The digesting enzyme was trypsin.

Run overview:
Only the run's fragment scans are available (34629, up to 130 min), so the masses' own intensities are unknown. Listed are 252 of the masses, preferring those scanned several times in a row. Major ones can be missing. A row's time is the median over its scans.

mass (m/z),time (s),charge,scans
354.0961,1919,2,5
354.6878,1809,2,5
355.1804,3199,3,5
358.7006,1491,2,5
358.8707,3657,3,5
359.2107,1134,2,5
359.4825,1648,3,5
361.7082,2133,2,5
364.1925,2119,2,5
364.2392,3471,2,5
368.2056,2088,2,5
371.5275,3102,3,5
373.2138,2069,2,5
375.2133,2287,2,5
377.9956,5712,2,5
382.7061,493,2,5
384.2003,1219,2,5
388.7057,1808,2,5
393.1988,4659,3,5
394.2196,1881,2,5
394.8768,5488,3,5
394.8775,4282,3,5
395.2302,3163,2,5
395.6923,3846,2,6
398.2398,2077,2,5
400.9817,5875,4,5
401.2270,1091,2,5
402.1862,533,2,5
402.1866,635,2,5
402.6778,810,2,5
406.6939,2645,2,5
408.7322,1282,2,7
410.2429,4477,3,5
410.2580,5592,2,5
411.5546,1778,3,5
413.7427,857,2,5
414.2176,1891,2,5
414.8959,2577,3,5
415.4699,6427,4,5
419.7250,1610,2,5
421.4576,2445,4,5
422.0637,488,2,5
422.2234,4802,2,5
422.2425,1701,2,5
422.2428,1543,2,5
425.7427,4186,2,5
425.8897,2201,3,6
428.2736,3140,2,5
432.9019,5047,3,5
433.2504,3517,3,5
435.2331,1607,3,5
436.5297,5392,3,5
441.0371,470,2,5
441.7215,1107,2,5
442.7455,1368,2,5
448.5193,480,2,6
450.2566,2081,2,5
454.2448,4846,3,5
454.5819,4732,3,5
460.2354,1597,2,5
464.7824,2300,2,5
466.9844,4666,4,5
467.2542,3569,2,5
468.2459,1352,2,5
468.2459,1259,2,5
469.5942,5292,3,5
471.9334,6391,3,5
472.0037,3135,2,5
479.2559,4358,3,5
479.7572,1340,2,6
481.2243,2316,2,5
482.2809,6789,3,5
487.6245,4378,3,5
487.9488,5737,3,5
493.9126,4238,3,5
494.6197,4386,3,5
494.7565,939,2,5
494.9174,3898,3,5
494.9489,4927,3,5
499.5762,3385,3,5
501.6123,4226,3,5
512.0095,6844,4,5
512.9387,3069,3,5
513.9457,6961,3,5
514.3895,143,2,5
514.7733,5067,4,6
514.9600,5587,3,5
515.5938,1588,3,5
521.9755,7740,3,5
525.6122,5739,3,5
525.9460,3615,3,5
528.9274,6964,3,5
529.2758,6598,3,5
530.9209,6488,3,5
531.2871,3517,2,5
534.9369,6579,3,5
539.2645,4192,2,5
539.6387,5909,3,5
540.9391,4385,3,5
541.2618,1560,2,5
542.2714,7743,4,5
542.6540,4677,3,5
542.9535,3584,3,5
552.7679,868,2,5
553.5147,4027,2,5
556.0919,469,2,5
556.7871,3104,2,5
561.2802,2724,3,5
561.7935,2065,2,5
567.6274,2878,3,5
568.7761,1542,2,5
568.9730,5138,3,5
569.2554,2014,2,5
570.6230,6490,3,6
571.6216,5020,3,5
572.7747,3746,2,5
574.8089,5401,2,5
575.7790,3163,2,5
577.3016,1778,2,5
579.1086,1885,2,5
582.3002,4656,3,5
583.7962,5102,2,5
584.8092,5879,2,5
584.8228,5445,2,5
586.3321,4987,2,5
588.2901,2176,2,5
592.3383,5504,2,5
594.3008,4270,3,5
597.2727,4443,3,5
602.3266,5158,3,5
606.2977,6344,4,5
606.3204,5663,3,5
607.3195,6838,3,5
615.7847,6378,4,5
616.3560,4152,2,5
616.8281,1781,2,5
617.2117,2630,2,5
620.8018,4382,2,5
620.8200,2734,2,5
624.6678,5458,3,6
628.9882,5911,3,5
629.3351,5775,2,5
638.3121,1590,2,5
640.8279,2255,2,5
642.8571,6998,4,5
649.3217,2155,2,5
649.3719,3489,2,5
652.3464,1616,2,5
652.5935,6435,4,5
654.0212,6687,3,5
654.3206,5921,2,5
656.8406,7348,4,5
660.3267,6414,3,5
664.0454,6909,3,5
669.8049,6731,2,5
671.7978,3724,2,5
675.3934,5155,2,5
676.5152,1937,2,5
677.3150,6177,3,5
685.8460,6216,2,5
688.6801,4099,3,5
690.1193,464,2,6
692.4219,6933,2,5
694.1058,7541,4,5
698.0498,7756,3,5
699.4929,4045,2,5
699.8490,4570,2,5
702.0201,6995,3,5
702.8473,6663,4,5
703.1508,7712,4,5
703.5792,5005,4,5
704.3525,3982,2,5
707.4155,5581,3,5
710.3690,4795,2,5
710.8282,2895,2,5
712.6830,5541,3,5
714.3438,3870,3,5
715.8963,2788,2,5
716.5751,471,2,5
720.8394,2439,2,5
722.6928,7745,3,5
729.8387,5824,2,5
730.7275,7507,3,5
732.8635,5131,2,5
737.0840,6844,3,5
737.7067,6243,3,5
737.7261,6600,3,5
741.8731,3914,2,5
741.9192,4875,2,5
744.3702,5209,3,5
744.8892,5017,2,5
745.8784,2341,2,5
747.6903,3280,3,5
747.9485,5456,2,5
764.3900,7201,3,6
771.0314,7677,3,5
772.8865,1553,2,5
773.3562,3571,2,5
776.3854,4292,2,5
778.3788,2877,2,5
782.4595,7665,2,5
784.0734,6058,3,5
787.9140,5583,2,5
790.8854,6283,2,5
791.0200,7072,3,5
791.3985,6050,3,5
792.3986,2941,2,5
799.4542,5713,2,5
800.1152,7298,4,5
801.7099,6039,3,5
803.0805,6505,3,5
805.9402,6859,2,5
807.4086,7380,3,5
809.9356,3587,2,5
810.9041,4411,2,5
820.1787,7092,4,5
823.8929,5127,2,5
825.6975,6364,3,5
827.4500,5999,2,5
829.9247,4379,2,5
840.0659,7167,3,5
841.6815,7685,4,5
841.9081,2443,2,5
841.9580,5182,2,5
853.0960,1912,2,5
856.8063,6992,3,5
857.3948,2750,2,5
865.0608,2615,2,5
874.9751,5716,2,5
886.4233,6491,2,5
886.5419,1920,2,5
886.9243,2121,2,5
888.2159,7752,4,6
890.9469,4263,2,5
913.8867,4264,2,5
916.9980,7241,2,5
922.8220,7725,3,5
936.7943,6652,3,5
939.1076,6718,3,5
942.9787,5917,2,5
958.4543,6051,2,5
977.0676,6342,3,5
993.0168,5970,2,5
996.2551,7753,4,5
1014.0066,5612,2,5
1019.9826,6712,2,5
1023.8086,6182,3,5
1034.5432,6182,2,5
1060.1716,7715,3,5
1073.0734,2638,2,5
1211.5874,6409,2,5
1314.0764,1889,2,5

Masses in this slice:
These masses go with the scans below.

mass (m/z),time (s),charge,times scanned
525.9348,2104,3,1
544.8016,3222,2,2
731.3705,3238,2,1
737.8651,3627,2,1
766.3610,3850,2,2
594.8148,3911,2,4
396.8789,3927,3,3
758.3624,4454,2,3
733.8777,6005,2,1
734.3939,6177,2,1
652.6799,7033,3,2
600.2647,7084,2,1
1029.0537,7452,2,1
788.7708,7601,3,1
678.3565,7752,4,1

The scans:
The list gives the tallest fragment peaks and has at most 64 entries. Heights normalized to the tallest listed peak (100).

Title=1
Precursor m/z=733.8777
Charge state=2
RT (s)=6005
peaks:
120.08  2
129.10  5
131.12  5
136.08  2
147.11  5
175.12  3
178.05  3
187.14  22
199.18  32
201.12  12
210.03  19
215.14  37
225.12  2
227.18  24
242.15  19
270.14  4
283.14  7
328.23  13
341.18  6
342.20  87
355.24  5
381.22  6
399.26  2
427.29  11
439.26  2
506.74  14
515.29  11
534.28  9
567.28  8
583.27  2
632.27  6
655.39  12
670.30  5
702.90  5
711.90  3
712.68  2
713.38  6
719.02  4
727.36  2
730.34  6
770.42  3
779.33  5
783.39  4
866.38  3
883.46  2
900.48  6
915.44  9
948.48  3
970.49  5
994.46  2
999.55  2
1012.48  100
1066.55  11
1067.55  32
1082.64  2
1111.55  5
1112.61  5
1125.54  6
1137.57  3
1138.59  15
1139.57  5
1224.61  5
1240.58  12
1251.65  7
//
Peak identities: 120.08 Imm-F, 129.10 y1-H2O, 136.08 Imm-Y, 147.11 y1, 199.18 a2, 227.18 b2, 283.14 internal PGQ, 342.20 b3, 381.22 y3, 439.26 internal LDIP, 506.74 y9²⁺, 567.28 y5, 632.27 internal PGQYGE, 730.34 y6, 883.46 b8-NH3, 900.48 b8, 915.44 y8, 994.46 y9-H2O, 1012.48 y9, 1240.58 y11
What it could be: {"LLDIPGQYGEFSK": 0.99}
Looks chimeric with: TLIAPSVLSSDFSK [z=2] - 215.14 b2, 328.23 b3, 399.26 b4, 583.27 y5, 670.30 y6, 783.39 y7, 1066.55 y10

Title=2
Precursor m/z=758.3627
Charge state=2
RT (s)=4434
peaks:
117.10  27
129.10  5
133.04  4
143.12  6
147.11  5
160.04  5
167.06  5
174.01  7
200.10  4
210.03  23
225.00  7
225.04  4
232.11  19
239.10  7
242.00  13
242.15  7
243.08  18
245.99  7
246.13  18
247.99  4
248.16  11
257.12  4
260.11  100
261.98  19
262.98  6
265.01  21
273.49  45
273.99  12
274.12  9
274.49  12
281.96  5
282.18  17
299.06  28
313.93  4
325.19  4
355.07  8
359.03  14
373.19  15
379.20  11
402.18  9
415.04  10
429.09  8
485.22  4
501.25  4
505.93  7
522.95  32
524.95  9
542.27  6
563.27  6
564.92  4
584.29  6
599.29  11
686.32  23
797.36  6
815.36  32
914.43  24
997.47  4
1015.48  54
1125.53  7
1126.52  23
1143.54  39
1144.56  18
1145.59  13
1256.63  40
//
Peak identities: 129.10 y1-H2O, 133.04 Imm-C(cam), 147.11 y1, 232.11 a2, 242.15 internal IQ, 246.13 internal C(cam)I-CO, 248.16 y2, 260.11 b2, 274.12 internal C(cam)I, 373.19 b3, 379.20 y3, 402.18 internal C(cam)IQ, 501.25 b4, 542.27 y4, 563.27 y10-H2O²⁺, 584.29 b5-H2O, 599.29 y5, 686.32 y6, 797.36 y7-H2O, 815.36 y7, 914.43 y8, 997.47 y9-H2O, 1015.48 y9, 1125.53 y10-H2O, 1126.52 y10-NH3, 1143.54 y10, 1256.63 y11
What it could be: {"VC(cam)IQTVESGYMTK": 0.95}

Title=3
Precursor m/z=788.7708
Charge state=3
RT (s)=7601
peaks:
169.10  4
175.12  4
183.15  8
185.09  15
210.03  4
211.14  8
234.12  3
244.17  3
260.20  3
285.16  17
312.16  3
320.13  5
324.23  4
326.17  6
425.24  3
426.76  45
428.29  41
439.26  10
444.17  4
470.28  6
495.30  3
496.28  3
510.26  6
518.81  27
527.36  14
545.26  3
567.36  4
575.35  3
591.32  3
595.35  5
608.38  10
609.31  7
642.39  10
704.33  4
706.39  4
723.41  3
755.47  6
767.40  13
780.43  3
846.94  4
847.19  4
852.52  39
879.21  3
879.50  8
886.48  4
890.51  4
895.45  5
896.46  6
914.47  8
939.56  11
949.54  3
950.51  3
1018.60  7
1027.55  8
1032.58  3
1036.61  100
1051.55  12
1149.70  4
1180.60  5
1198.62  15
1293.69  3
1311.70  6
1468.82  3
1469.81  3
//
Peak identities: none
What it could be: unknown

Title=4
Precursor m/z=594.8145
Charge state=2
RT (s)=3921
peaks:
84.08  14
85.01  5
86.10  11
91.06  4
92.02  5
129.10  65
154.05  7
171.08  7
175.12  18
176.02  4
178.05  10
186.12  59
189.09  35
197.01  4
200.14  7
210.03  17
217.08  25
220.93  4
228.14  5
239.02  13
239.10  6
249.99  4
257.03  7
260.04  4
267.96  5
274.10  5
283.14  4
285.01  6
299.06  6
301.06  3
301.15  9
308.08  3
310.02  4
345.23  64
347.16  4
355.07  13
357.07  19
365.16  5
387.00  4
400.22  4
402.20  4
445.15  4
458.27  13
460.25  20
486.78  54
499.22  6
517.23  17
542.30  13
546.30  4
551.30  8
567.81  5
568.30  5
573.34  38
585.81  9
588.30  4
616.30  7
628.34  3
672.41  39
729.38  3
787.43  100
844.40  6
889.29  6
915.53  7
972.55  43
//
Peak identities: 84.08 Imm-K-NH3, 86.10 Imm-L/I, 175.12 y1, 186.12 internal GK, 189.09 a2, 217.08 b2, 274.10 b3, 301.15 internal GKD, 345.23 y3, 400.22 internal GKDV, 402.20 b4, 458.27 y8²⁺, 460.25 y4, 486.78 y9²⁺, 499.22 b5-H2O, 517.23 b5, 542.30 y10-H2O²⁺, 551.30 y10²⁺, 573.34 y5, 585.81 precursor-H2O²⁺, 588.30 a6, 616.30 b6, 672.41 y6, 729.38 b7, 787.43 y7, 844.40 b8, 915.53 y8, 972.55 y9
What it could be: {"SEGKDVLDGIR": 0.99}

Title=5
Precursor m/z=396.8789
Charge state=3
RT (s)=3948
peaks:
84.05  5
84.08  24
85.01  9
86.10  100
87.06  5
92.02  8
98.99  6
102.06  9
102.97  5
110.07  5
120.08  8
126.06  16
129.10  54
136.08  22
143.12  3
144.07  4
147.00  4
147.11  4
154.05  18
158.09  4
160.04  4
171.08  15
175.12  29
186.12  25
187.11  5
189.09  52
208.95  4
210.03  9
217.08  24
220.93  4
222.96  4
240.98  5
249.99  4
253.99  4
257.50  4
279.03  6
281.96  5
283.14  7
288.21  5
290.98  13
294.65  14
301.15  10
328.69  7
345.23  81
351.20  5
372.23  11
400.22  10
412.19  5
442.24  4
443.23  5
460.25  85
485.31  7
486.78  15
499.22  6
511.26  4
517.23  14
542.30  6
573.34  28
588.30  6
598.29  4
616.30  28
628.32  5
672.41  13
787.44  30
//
The same neutral mass as scan 4, at another charge and at about the same time. Shared peaks include scan 4's b6, y1, y3, y4, y5, y6, y7 and y9²⁺.
Peak identities: 84.05 Imm-E-H2O, 84.08 Imm-K-NH3, 86.10 Imm-L/I, 102.06 Imm-E, 158.09 y1-NH3, 175.12 y1, 186.12 internal GK, 189.09 a2, 217.08 b2, 288.21 y2, 301.15 internal GKD, 345.23 y3, 400.22 internal GKDV, 442.24 y4-H2O, 443.23 y4-NH3, 460.25 y4, 486.78 y9²⁺, 499.22 b5-H2O, 517.23 b5, 542.30 y10-H2O²⁺, 573.34 y5, 588.30 a6, 598.29 b6-H2O, 616.30 b6, 672.41 y6, 787.44 y7
What it could be: {"SEGKDVLDGIR": 0.99}

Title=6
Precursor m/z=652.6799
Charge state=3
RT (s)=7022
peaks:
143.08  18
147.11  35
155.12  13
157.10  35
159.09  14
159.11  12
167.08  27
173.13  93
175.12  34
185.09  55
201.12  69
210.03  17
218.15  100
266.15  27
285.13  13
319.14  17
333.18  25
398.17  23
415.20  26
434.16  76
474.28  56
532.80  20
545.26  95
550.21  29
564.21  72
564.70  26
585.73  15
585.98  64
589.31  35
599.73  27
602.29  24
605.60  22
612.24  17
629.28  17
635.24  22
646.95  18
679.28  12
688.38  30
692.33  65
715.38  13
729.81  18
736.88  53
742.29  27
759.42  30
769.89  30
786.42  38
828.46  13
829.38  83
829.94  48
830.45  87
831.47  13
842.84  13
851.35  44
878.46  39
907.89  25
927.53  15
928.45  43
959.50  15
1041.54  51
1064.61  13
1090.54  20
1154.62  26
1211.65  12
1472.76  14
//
Peak identities: 147.11 y1, 157.10 internal VG, 167.08 internal PS-H2O, 173.13 a2, 185.09 internal PS, 201.12 b2, 218.15 y2, 285.13 internal HF, 319.14 internal GNF, 333.18 y3, 415.20 y7²⁺, 545.26 y5, 585.98 y16³⁺, 602.29 internal PSVGNF, 692.33 y6, 736.88 y13²⁺, 786.42 y14²⁺, 829.38 y7, 878.46 y16²⁺, 928.45 y8, 1041.54 y9, 1154.62 y10, 1472.76 y13
What it could be: {"VTPSVGNFLLVHFPDDAK": 0.99}

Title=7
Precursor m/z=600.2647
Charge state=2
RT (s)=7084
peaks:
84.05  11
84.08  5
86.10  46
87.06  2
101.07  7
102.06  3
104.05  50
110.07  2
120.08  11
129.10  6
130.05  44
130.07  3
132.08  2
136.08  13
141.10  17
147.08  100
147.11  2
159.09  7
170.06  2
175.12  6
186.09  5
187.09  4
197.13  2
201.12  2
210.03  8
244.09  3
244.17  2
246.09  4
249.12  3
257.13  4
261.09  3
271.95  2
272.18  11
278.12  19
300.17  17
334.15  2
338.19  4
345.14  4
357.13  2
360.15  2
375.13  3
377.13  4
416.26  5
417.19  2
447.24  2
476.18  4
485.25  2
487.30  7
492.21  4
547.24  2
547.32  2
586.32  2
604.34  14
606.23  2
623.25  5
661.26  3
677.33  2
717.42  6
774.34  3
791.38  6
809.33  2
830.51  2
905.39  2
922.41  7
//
Peak identities: 84.05 Imm-E-H2O, 86.10 Imm-L/I, 87.06 Imm-N, 101.07 Imm-Q, 102.06 Imm-E, 104.05 Imm-M, 120.08 Imm-F, 130.05 y1-NH3, 147.08 y1, 159.09 Imm-W, 244.09 internal EN, 246.09 internal NM, 249.12 internal FT, 261.09 y2-NH3, 272.18 a2, 278.12 y2, 300.17 b2, 334.15 internal WF, 345.14 internal TEN, 357.13 internal ENM-H2O, 375.13 internal ENM, 377.13 internal NMM, 447.24 b3, 476.18 internal TENM, 492.21 internal FTEN, 677.33 b5, 774.34 b6-NH3, 791.38 b6, 905.39 b7-NH3, 922.41 b7
What it could be: {"IWFTENMMQ": 0.98}

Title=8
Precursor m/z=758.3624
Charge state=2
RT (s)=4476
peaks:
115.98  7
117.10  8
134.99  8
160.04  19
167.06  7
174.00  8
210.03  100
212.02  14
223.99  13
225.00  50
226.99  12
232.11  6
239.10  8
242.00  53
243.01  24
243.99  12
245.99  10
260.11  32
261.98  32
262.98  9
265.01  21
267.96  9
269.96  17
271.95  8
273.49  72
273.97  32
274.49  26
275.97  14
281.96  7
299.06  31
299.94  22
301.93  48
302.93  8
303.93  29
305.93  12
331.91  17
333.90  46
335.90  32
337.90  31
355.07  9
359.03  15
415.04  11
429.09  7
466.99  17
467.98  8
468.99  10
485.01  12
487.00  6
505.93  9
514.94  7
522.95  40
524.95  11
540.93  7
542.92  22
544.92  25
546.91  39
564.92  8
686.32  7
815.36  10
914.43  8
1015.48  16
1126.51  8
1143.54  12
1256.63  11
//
Peak identities: 232.11 a2, 260.11 b2, 686.32 y6, 815.36 y7, 914.43 y8, 1015.48 y9, 1126.51 y10-NH3, 1143.54 y10, 1256.63 y11
What it could be: {"VC(cam)IQTVESGYMTK": 0.45, "VC(cam)IQTVESGFM(ox)TK": 0.40}
More than one sequence is compatible with the scan.

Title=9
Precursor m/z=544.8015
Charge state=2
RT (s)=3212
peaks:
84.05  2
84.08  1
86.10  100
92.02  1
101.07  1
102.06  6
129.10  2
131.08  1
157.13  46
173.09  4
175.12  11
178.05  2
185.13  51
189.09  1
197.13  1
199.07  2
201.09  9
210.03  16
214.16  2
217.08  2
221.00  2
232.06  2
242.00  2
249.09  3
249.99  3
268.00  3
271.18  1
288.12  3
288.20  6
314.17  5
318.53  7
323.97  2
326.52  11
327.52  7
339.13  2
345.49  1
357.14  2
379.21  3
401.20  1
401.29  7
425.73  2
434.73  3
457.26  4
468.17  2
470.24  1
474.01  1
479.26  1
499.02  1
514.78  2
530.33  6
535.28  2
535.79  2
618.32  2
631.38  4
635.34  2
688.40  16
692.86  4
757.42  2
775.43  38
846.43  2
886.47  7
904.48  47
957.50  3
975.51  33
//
Peak identities: 84.05 Imm-E-H2O, 86.10 Imm-L/I, 102.06 Imm-E, 157.13 a2, 173.09 internal AE-CO, 175.12 y1, 185.13 b2, 189.09 internal ES-CO, 199.07 internal ES-H2O, 201.09 internal AE, 217.08 internal ES, 271.18 y2-NH3, 288.12 internal AES, 288.20 y2, 314.17 b3, 379.21 y7-H2O²⁺, 401.20 b4, 401.29 y3, 479.26 y9-H2O²⁺, 530.33 y4, 631.38 y5, 688.40 y6, 757.42 y7-H2O, 775.43 y7, 886.47 y8-H2O, 904.48 y8, 957.50 y9-H2O, 975.51 y9
What it could be: {"IAESGTEIIR": 0.99}

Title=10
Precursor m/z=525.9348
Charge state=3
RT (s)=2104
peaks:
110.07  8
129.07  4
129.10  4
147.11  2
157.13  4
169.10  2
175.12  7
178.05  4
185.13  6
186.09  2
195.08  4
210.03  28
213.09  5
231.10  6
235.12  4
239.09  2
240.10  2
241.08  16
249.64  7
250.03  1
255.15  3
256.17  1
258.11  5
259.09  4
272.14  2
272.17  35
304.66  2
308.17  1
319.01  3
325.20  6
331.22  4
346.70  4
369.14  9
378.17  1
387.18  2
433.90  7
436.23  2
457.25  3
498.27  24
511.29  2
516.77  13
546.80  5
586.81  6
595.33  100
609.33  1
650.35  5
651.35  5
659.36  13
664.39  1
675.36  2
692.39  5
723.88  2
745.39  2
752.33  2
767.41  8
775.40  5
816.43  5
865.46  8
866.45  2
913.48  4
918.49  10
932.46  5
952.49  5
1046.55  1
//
Peak identities: 169.10 internal PA, 175.12 y1, 231.10 a2, 240.10 internal EQ-H2O, 241.08 b2-H2O, 249.64 y4²⁺, 255.15 y2-NH3, 258.11 internal EQ, 259.09 b2, 272.17 y2, 304.66 y5-H2O²⁺, 325.20 internal PAR, 369.14 b3-H2O, 498.27 y4, 511.29 y9²⁺, 546.80 y10²⁺, 586.81 y11-NH3²⁺, 595.33 y11²⁺, 650.35 y12-H2O²⁺, 659.36 y12²⁺, 723.88 y13²⁺, 865.46 y8, 932.46 b9-H2O
What it could be: {"EEQPARPAAQPEPR": 0.99}

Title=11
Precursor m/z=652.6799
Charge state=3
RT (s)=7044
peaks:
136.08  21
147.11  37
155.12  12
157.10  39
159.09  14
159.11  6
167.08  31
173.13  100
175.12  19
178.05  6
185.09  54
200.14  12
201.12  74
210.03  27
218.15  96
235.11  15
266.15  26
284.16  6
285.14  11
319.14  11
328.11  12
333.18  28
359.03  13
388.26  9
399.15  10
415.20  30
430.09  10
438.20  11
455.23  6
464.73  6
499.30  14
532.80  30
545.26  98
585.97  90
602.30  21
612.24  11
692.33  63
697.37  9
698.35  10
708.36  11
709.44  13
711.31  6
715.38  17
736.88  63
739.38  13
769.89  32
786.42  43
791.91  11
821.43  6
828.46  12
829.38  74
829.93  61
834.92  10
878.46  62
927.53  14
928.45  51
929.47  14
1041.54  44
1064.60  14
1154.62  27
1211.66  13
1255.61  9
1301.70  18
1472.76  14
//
Same precursor as scan 6 and at about the same time. Shared peaks include that scan's y8, y9, y10, y13, y13²⁺, y14²⁺, y16²⁺ and y16³⁺.
Peak identities: 147.11 y1, 157.10 internal VG, 167.08 internal PS-H2O, 173.13 a2, 185.09 internal PS, 200.14 y2-H2O, 201.12 b2, 218.15 y2, 266.15 internal PSV-H2O, 284.16 internal PSV, 285.14 internal HF, 319.14 internal GNF, 328.11 internal PDD, 333.18 y3, 399.15 internal PDDA, 415.20 y7²⁺, 455.23 internal PSVGN, 464.73 y8²⁺, 545.26 y5, 585.97 y16³⁺, 692.33 y6, 708.36 y12²⁺, 736.88 y13²⁺, 786.42 y14²⁺, 821.43 y15-NH3²⁺, 829.38 y7, 829.93 y15²⁺, 878.46 y16²⁺, 928.45 y8, 1041.54 y9, 1154.62 y10, 1301.70 y11, 1472.76 y13
What it could be: {"VTPSVGNFLLVHFPDDAK": 0.99}

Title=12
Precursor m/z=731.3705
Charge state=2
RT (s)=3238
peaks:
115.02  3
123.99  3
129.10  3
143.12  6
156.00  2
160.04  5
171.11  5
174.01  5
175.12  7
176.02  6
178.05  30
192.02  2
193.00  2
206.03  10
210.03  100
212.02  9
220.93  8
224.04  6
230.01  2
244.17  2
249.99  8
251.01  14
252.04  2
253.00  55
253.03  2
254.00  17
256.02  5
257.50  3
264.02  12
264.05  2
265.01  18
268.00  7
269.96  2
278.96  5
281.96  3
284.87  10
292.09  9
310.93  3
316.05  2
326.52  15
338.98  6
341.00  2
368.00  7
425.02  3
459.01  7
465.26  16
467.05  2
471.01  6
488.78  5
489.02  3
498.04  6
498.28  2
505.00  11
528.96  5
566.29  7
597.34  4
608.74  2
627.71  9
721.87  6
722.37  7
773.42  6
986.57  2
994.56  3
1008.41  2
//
Peak identities: none
What it could be: unassigned

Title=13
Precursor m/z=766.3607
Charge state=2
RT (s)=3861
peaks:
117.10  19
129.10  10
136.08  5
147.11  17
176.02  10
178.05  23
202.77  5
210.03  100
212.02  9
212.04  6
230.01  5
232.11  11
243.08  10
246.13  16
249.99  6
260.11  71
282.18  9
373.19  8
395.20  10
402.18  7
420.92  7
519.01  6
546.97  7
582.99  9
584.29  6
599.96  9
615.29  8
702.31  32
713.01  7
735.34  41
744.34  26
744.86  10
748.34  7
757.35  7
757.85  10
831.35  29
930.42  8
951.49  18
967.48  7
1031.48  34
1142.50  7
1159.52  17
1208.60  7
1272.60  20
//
Compared with scan 2, the neutral mass is about 16.00 Da heavier. The peaks in common include that scan's b2, b3 and y1. Moved by the same mass: that scan's y3 to 395.20, y5 to 615.29, y6 to 702.31, y7 to 831.35, y8 to 930.42.
Peak identities: 129.10 y1-H2O, 136.08 Imm-Y, 147.11 y1, 232.11 a2, 260.11 b2, 373.19 b3, 395.20 y3, 402.18 internal C(cam)IQ, 584.29 b5-H2O, 615.29 y5, 702.31 y6, 757.35 precursor-H2O²⁺, 757.85 precursor-NH3²⁺, 831.35 y7, 930.42 y8, 967.48 y9-CH4SO, 1031.48 y9, 1142.50 y10-NH3, 1159.52 y10, 1272.60 y11
What it could be: {"VC(cam)IQTVESGYM(ox)TK": 0.99}

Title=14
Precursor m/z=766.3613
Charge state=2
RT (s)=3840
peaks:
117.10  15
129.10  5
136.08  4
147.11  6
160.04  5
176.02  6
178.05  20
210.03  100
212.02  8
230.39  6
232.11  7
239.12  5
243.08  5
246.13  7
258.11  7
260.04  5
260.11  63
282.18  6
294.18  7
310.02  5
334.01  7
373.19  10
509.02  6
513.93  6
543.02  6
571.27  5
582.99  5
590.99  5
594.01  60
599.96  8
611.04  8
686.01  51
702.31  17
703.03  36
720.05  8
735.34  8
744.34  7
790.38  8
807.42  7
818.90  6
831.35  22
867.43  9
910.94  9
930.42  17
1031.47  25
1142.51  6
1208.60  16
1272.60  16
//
Same precursor as scan 13 and at about the same time. The peaks in common include scan 13's b2, b3, y1, y6, y7, y8, y9 and y11.
Peak identities: 129.10 y1-H2O, 136.08 Imm-Y, 147.11 y1, 232.11 a2, 260.11 b2, 373.19 b3, 571.27 y10-H2O²⁺, 702.31 y6, 831.35 y7, 930.42 y8, 1031.47 y9, 1142.51 y10-NH3, 1272.60 y11
What it could be: {"VC(cam)IQTVESGYM(ox)TK": 0.99}

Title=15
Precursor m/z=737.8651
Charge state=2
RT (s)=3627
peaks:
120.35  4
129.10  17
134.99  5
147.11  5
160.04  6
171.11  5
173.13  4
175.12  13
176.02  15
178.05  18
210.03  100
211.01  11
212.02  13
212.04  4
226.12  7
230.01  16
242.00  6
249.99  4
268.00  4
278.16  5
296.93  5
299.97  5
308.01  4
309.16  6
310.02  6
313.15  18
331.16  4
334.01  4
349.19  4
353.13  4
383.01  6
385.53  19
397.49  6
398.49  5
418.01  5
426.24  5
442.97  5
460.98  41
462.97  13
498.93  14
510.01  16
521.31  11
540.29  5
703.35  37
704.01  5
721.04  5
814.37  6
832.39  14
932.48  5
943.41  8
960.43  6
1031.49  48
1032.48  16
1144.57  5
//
Peak identities: 129.10 y1-H2O, 147.11 y1, 226.12 b3-H2O, 278.16 y2, 313.15 b4-H2O, 331.16 b4, 349.19 y3, 426.24 b5-H2O, 703.35 y6, 814.37 y7-H2O, 832.39 y7, 943.41 y8-NH3, 960.43 y8, 1031.49 y9, 1144.57 y10
What it could be: {"GSVSIAQEPEQAMK": 0.99}

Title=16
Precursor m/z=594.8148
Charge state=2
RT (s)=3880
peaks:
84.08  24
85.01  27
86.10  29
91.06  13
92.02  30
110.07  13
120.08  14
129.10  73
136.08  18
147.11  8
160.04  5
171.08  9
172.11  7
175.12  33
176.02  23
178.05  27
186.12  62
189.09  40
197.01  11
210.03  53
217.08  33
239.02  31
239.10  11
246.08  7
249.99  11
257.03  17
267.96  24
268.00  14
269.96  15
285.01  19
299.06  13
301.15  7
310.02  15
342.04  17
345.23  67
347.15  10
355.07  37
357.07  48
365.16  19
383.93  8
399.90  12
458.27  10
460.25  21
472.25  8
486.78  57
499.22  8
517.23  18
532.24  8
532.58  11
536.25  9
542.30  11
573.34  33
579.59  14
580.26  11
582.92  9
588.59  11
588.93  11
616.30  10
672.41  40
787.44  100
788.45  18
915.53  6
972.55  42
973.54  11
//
The same neutral mass as scan 5, at another charge. The peaks in common include that scan's b6, y1, y3, y4, y5, y6, y7 and y9²⁺.
Peak identities: 84.08 Imm-K-NH3, 86.10 Imm-L/I, 175.12 y1, 189.09 a2, 217.08 b2, 301.15 internal GKD, 345.23 y3, 458.27 y8²⁺, 460.25 y4, 486.78 y9²⁺, 499.22 b5-H2O, 517.23 b5, 542.30 y10-H2O²⁺, 573.34 y5, 616.30 b6, 672.41 y6, 787.44 y7, 915.53 y8, 972.55 y9
What it could be: {"SEGKDVLDGIR": 0.99}

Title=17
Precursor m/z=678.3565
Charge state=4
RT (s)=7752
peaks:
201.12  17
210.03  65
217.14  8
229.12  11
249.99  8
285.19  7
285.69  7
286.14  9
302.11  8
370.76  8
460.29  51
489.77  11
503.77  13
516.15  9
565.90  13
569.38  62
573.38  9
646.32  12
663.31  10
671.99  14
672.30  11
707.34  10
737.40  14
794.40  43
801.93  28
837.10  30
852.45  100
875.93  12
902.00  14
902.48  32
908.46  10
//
Peak identities: none
What it could be: no reliable match

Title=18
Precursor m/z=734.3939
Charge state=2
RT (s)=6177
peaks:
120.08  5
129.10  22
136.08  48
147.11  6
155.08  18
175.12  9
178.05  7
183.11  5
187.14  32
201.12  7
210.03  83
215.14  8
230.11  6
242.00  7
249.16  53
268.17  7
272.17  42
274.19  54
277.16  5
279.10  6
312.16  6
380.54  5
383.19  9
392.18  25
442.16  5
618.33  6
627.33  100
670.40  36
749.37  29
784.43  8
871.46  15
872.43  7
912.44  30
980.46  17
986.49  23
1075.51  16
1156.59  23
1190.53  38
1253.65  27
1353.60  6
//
Peak identities: 175.12 y1, 187.14 a2, 215.14 b2, 268.17 internal LPG, 274.19 y2, 383.19 internal PGLD, 618.33 y12-H2O²⁺, 627.33 y12²⁺, 670.40 y6, 784.43 y7, 871.46 y8, 986.49 y9, 1156.59 y11, 1253.65 y12
What it could be: {"TLPGLDSNPLADVR": 0.99}

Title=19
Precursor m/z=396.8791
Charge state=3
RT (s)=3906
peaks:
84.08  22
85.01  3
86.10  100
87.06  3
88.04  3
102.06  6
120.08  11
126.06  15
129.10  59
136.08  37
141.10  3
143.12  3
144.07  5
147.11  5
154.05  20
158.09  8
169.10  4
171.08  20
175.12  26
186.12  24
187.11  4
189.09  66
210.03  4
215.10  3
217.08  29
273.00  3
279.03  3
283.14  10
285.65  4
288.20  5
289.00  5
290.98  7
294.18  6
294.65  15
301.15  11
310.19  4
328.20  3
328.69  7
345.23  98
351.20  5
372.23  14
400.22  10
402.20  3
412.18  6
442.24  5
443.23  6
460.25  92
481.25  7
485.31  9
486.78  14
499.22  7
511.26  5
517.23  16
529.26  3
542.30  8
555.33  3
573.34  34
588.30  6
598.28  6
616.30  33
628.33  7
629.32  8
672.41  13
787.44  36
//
The same neutral mass as scan 16, in a different charge state and at about the same time. The peaks in common include scan 16's b6, y1, y3, y4, y5, y6, y7 and y9²⁺.
Peak identities: 84.08 Imm-K-NH3, 86.10 Imm-L/I, 88.04 Imm-D, 102.06 Imm-E, 158.09 y1-NH3, 175.12 y1, 186.12 internal GK, 187.11 internal DV-CO, 189.09 a2, 215.10 internal DV, 217.08 b2, 288.20 y2, 301.15 internal GKD, 328.20 y3-NH3, 345.23 y3, 400.22 internal GKDV, 402.20 b4, 442.24 y4-H2O, 443.23 y4-NH3, 460.25 y4, 486.78 y9²⁺, 499.22 b5-H2O, 517.23 b5, 542.30 y10-H2O²⁺, 555.33 y5-H2O, 573.34 y5, 588.30 a6, 598.28 b6-H2O, 616.30 b6, 672.41 y6, 787.44 y7
What it could be: {"SEGKDVLDGIR": 0.99}

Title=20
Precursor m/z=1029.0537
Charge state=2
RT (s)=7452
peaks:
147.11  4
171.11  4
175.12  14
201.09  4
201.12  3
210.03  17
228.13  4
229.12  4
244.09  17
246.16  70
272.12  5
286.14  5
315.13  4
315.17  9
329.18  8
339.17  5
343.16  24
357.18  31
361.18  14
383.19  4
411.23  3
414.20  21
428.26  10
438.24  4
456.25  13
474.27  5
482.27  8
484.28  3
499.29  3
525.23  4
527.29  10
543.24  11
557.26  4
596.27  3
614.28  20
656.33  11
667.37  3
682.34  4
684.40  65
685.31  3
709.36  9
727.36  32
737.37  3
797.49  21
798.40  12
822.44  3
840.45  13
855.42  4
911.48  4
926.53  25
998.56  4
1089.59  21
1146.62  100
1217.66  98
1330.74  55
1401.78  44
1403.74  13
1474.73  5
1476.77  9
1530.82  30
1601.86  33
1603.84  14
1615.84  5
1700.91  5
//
Peak identities: none
What it could be: unidentified

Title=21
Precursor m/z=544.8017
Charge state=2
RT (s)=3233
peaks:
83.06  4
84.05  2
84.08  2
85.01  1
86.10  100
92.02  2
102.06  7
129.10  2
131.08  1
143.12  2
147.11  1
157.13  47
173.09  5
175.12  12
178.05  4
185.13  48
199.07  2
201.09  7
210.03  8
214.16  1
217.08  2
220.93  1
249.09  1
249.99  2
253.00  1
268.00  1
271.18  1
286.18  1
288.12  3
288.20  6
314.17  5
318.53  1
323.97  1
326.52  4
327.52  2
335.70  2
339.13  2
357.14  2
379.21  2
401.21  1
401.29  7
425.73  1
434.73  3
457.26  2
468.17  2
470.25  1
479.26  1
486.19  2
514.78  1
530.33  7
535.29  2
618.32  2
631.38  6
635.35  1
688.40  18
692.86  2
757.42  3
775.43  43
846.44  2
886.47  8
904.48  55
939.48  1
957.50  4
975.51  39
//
Same precursor as scan 9 and at about the same time. Recurring here: scan 9's y2, y3, y4, y5, y6, y7, y8 and y9.
Peak identities: 84.05 Imm-E-H2O, 86.10 Imm-L/I, 102.06 Imm-E, 157.13 a2, 173.09 internal AE-CO, 175.12 y1, 185.13 b2, 199.07 internal ES-H2O, 201.09 internal AE, 217.08 internal ES, 271.18 y2-NH3, 286.18 a3, 288.12 internal AES, 288.20 y2, 314.17 b3, 335.70 y6-H2O²⁺, 379.21 y7-H2O²⁺, 401.21 b4, 401.29 y3, 479.26 y9-H2O²⁺, 530.33 y4, 631.38 y5, 688.40 y6, 757.42 y7-H2O, 775.43 y7, 886.47 y8-H2O, 904.48 y8, 957.50 y9-H2O, 975.51 y9
What it could be: {"IAESGTEIIR": 0.99}

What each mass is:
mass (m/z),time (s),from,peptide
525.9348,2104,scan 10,EEQPARPAAQPEPR
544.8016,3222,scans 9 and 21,IAESGTEIIR
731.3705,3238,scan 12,unassigned
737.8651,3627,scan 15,GSVSIAQEPEQAMK
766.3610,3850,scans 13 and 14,VC(cam)IQTVESGYM(ox)TK
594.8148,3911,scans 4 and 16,SEGKDVLDGIR
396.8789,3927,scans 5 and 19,SEGKDVLDGIR
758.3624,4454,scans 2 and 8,VC(cam)IQTVESGYMTK
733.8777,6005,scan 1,LLDIPGQYGEFSK
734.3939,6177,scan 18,TLPGLDSNPLADVR
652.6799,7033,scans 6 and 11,VTPSVGNFLLVHFPDDAK
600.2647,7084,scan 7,IWFTENMMQ
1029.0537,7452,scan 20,unassigned
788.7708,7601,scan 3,unassigned
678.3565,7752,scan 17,unassigned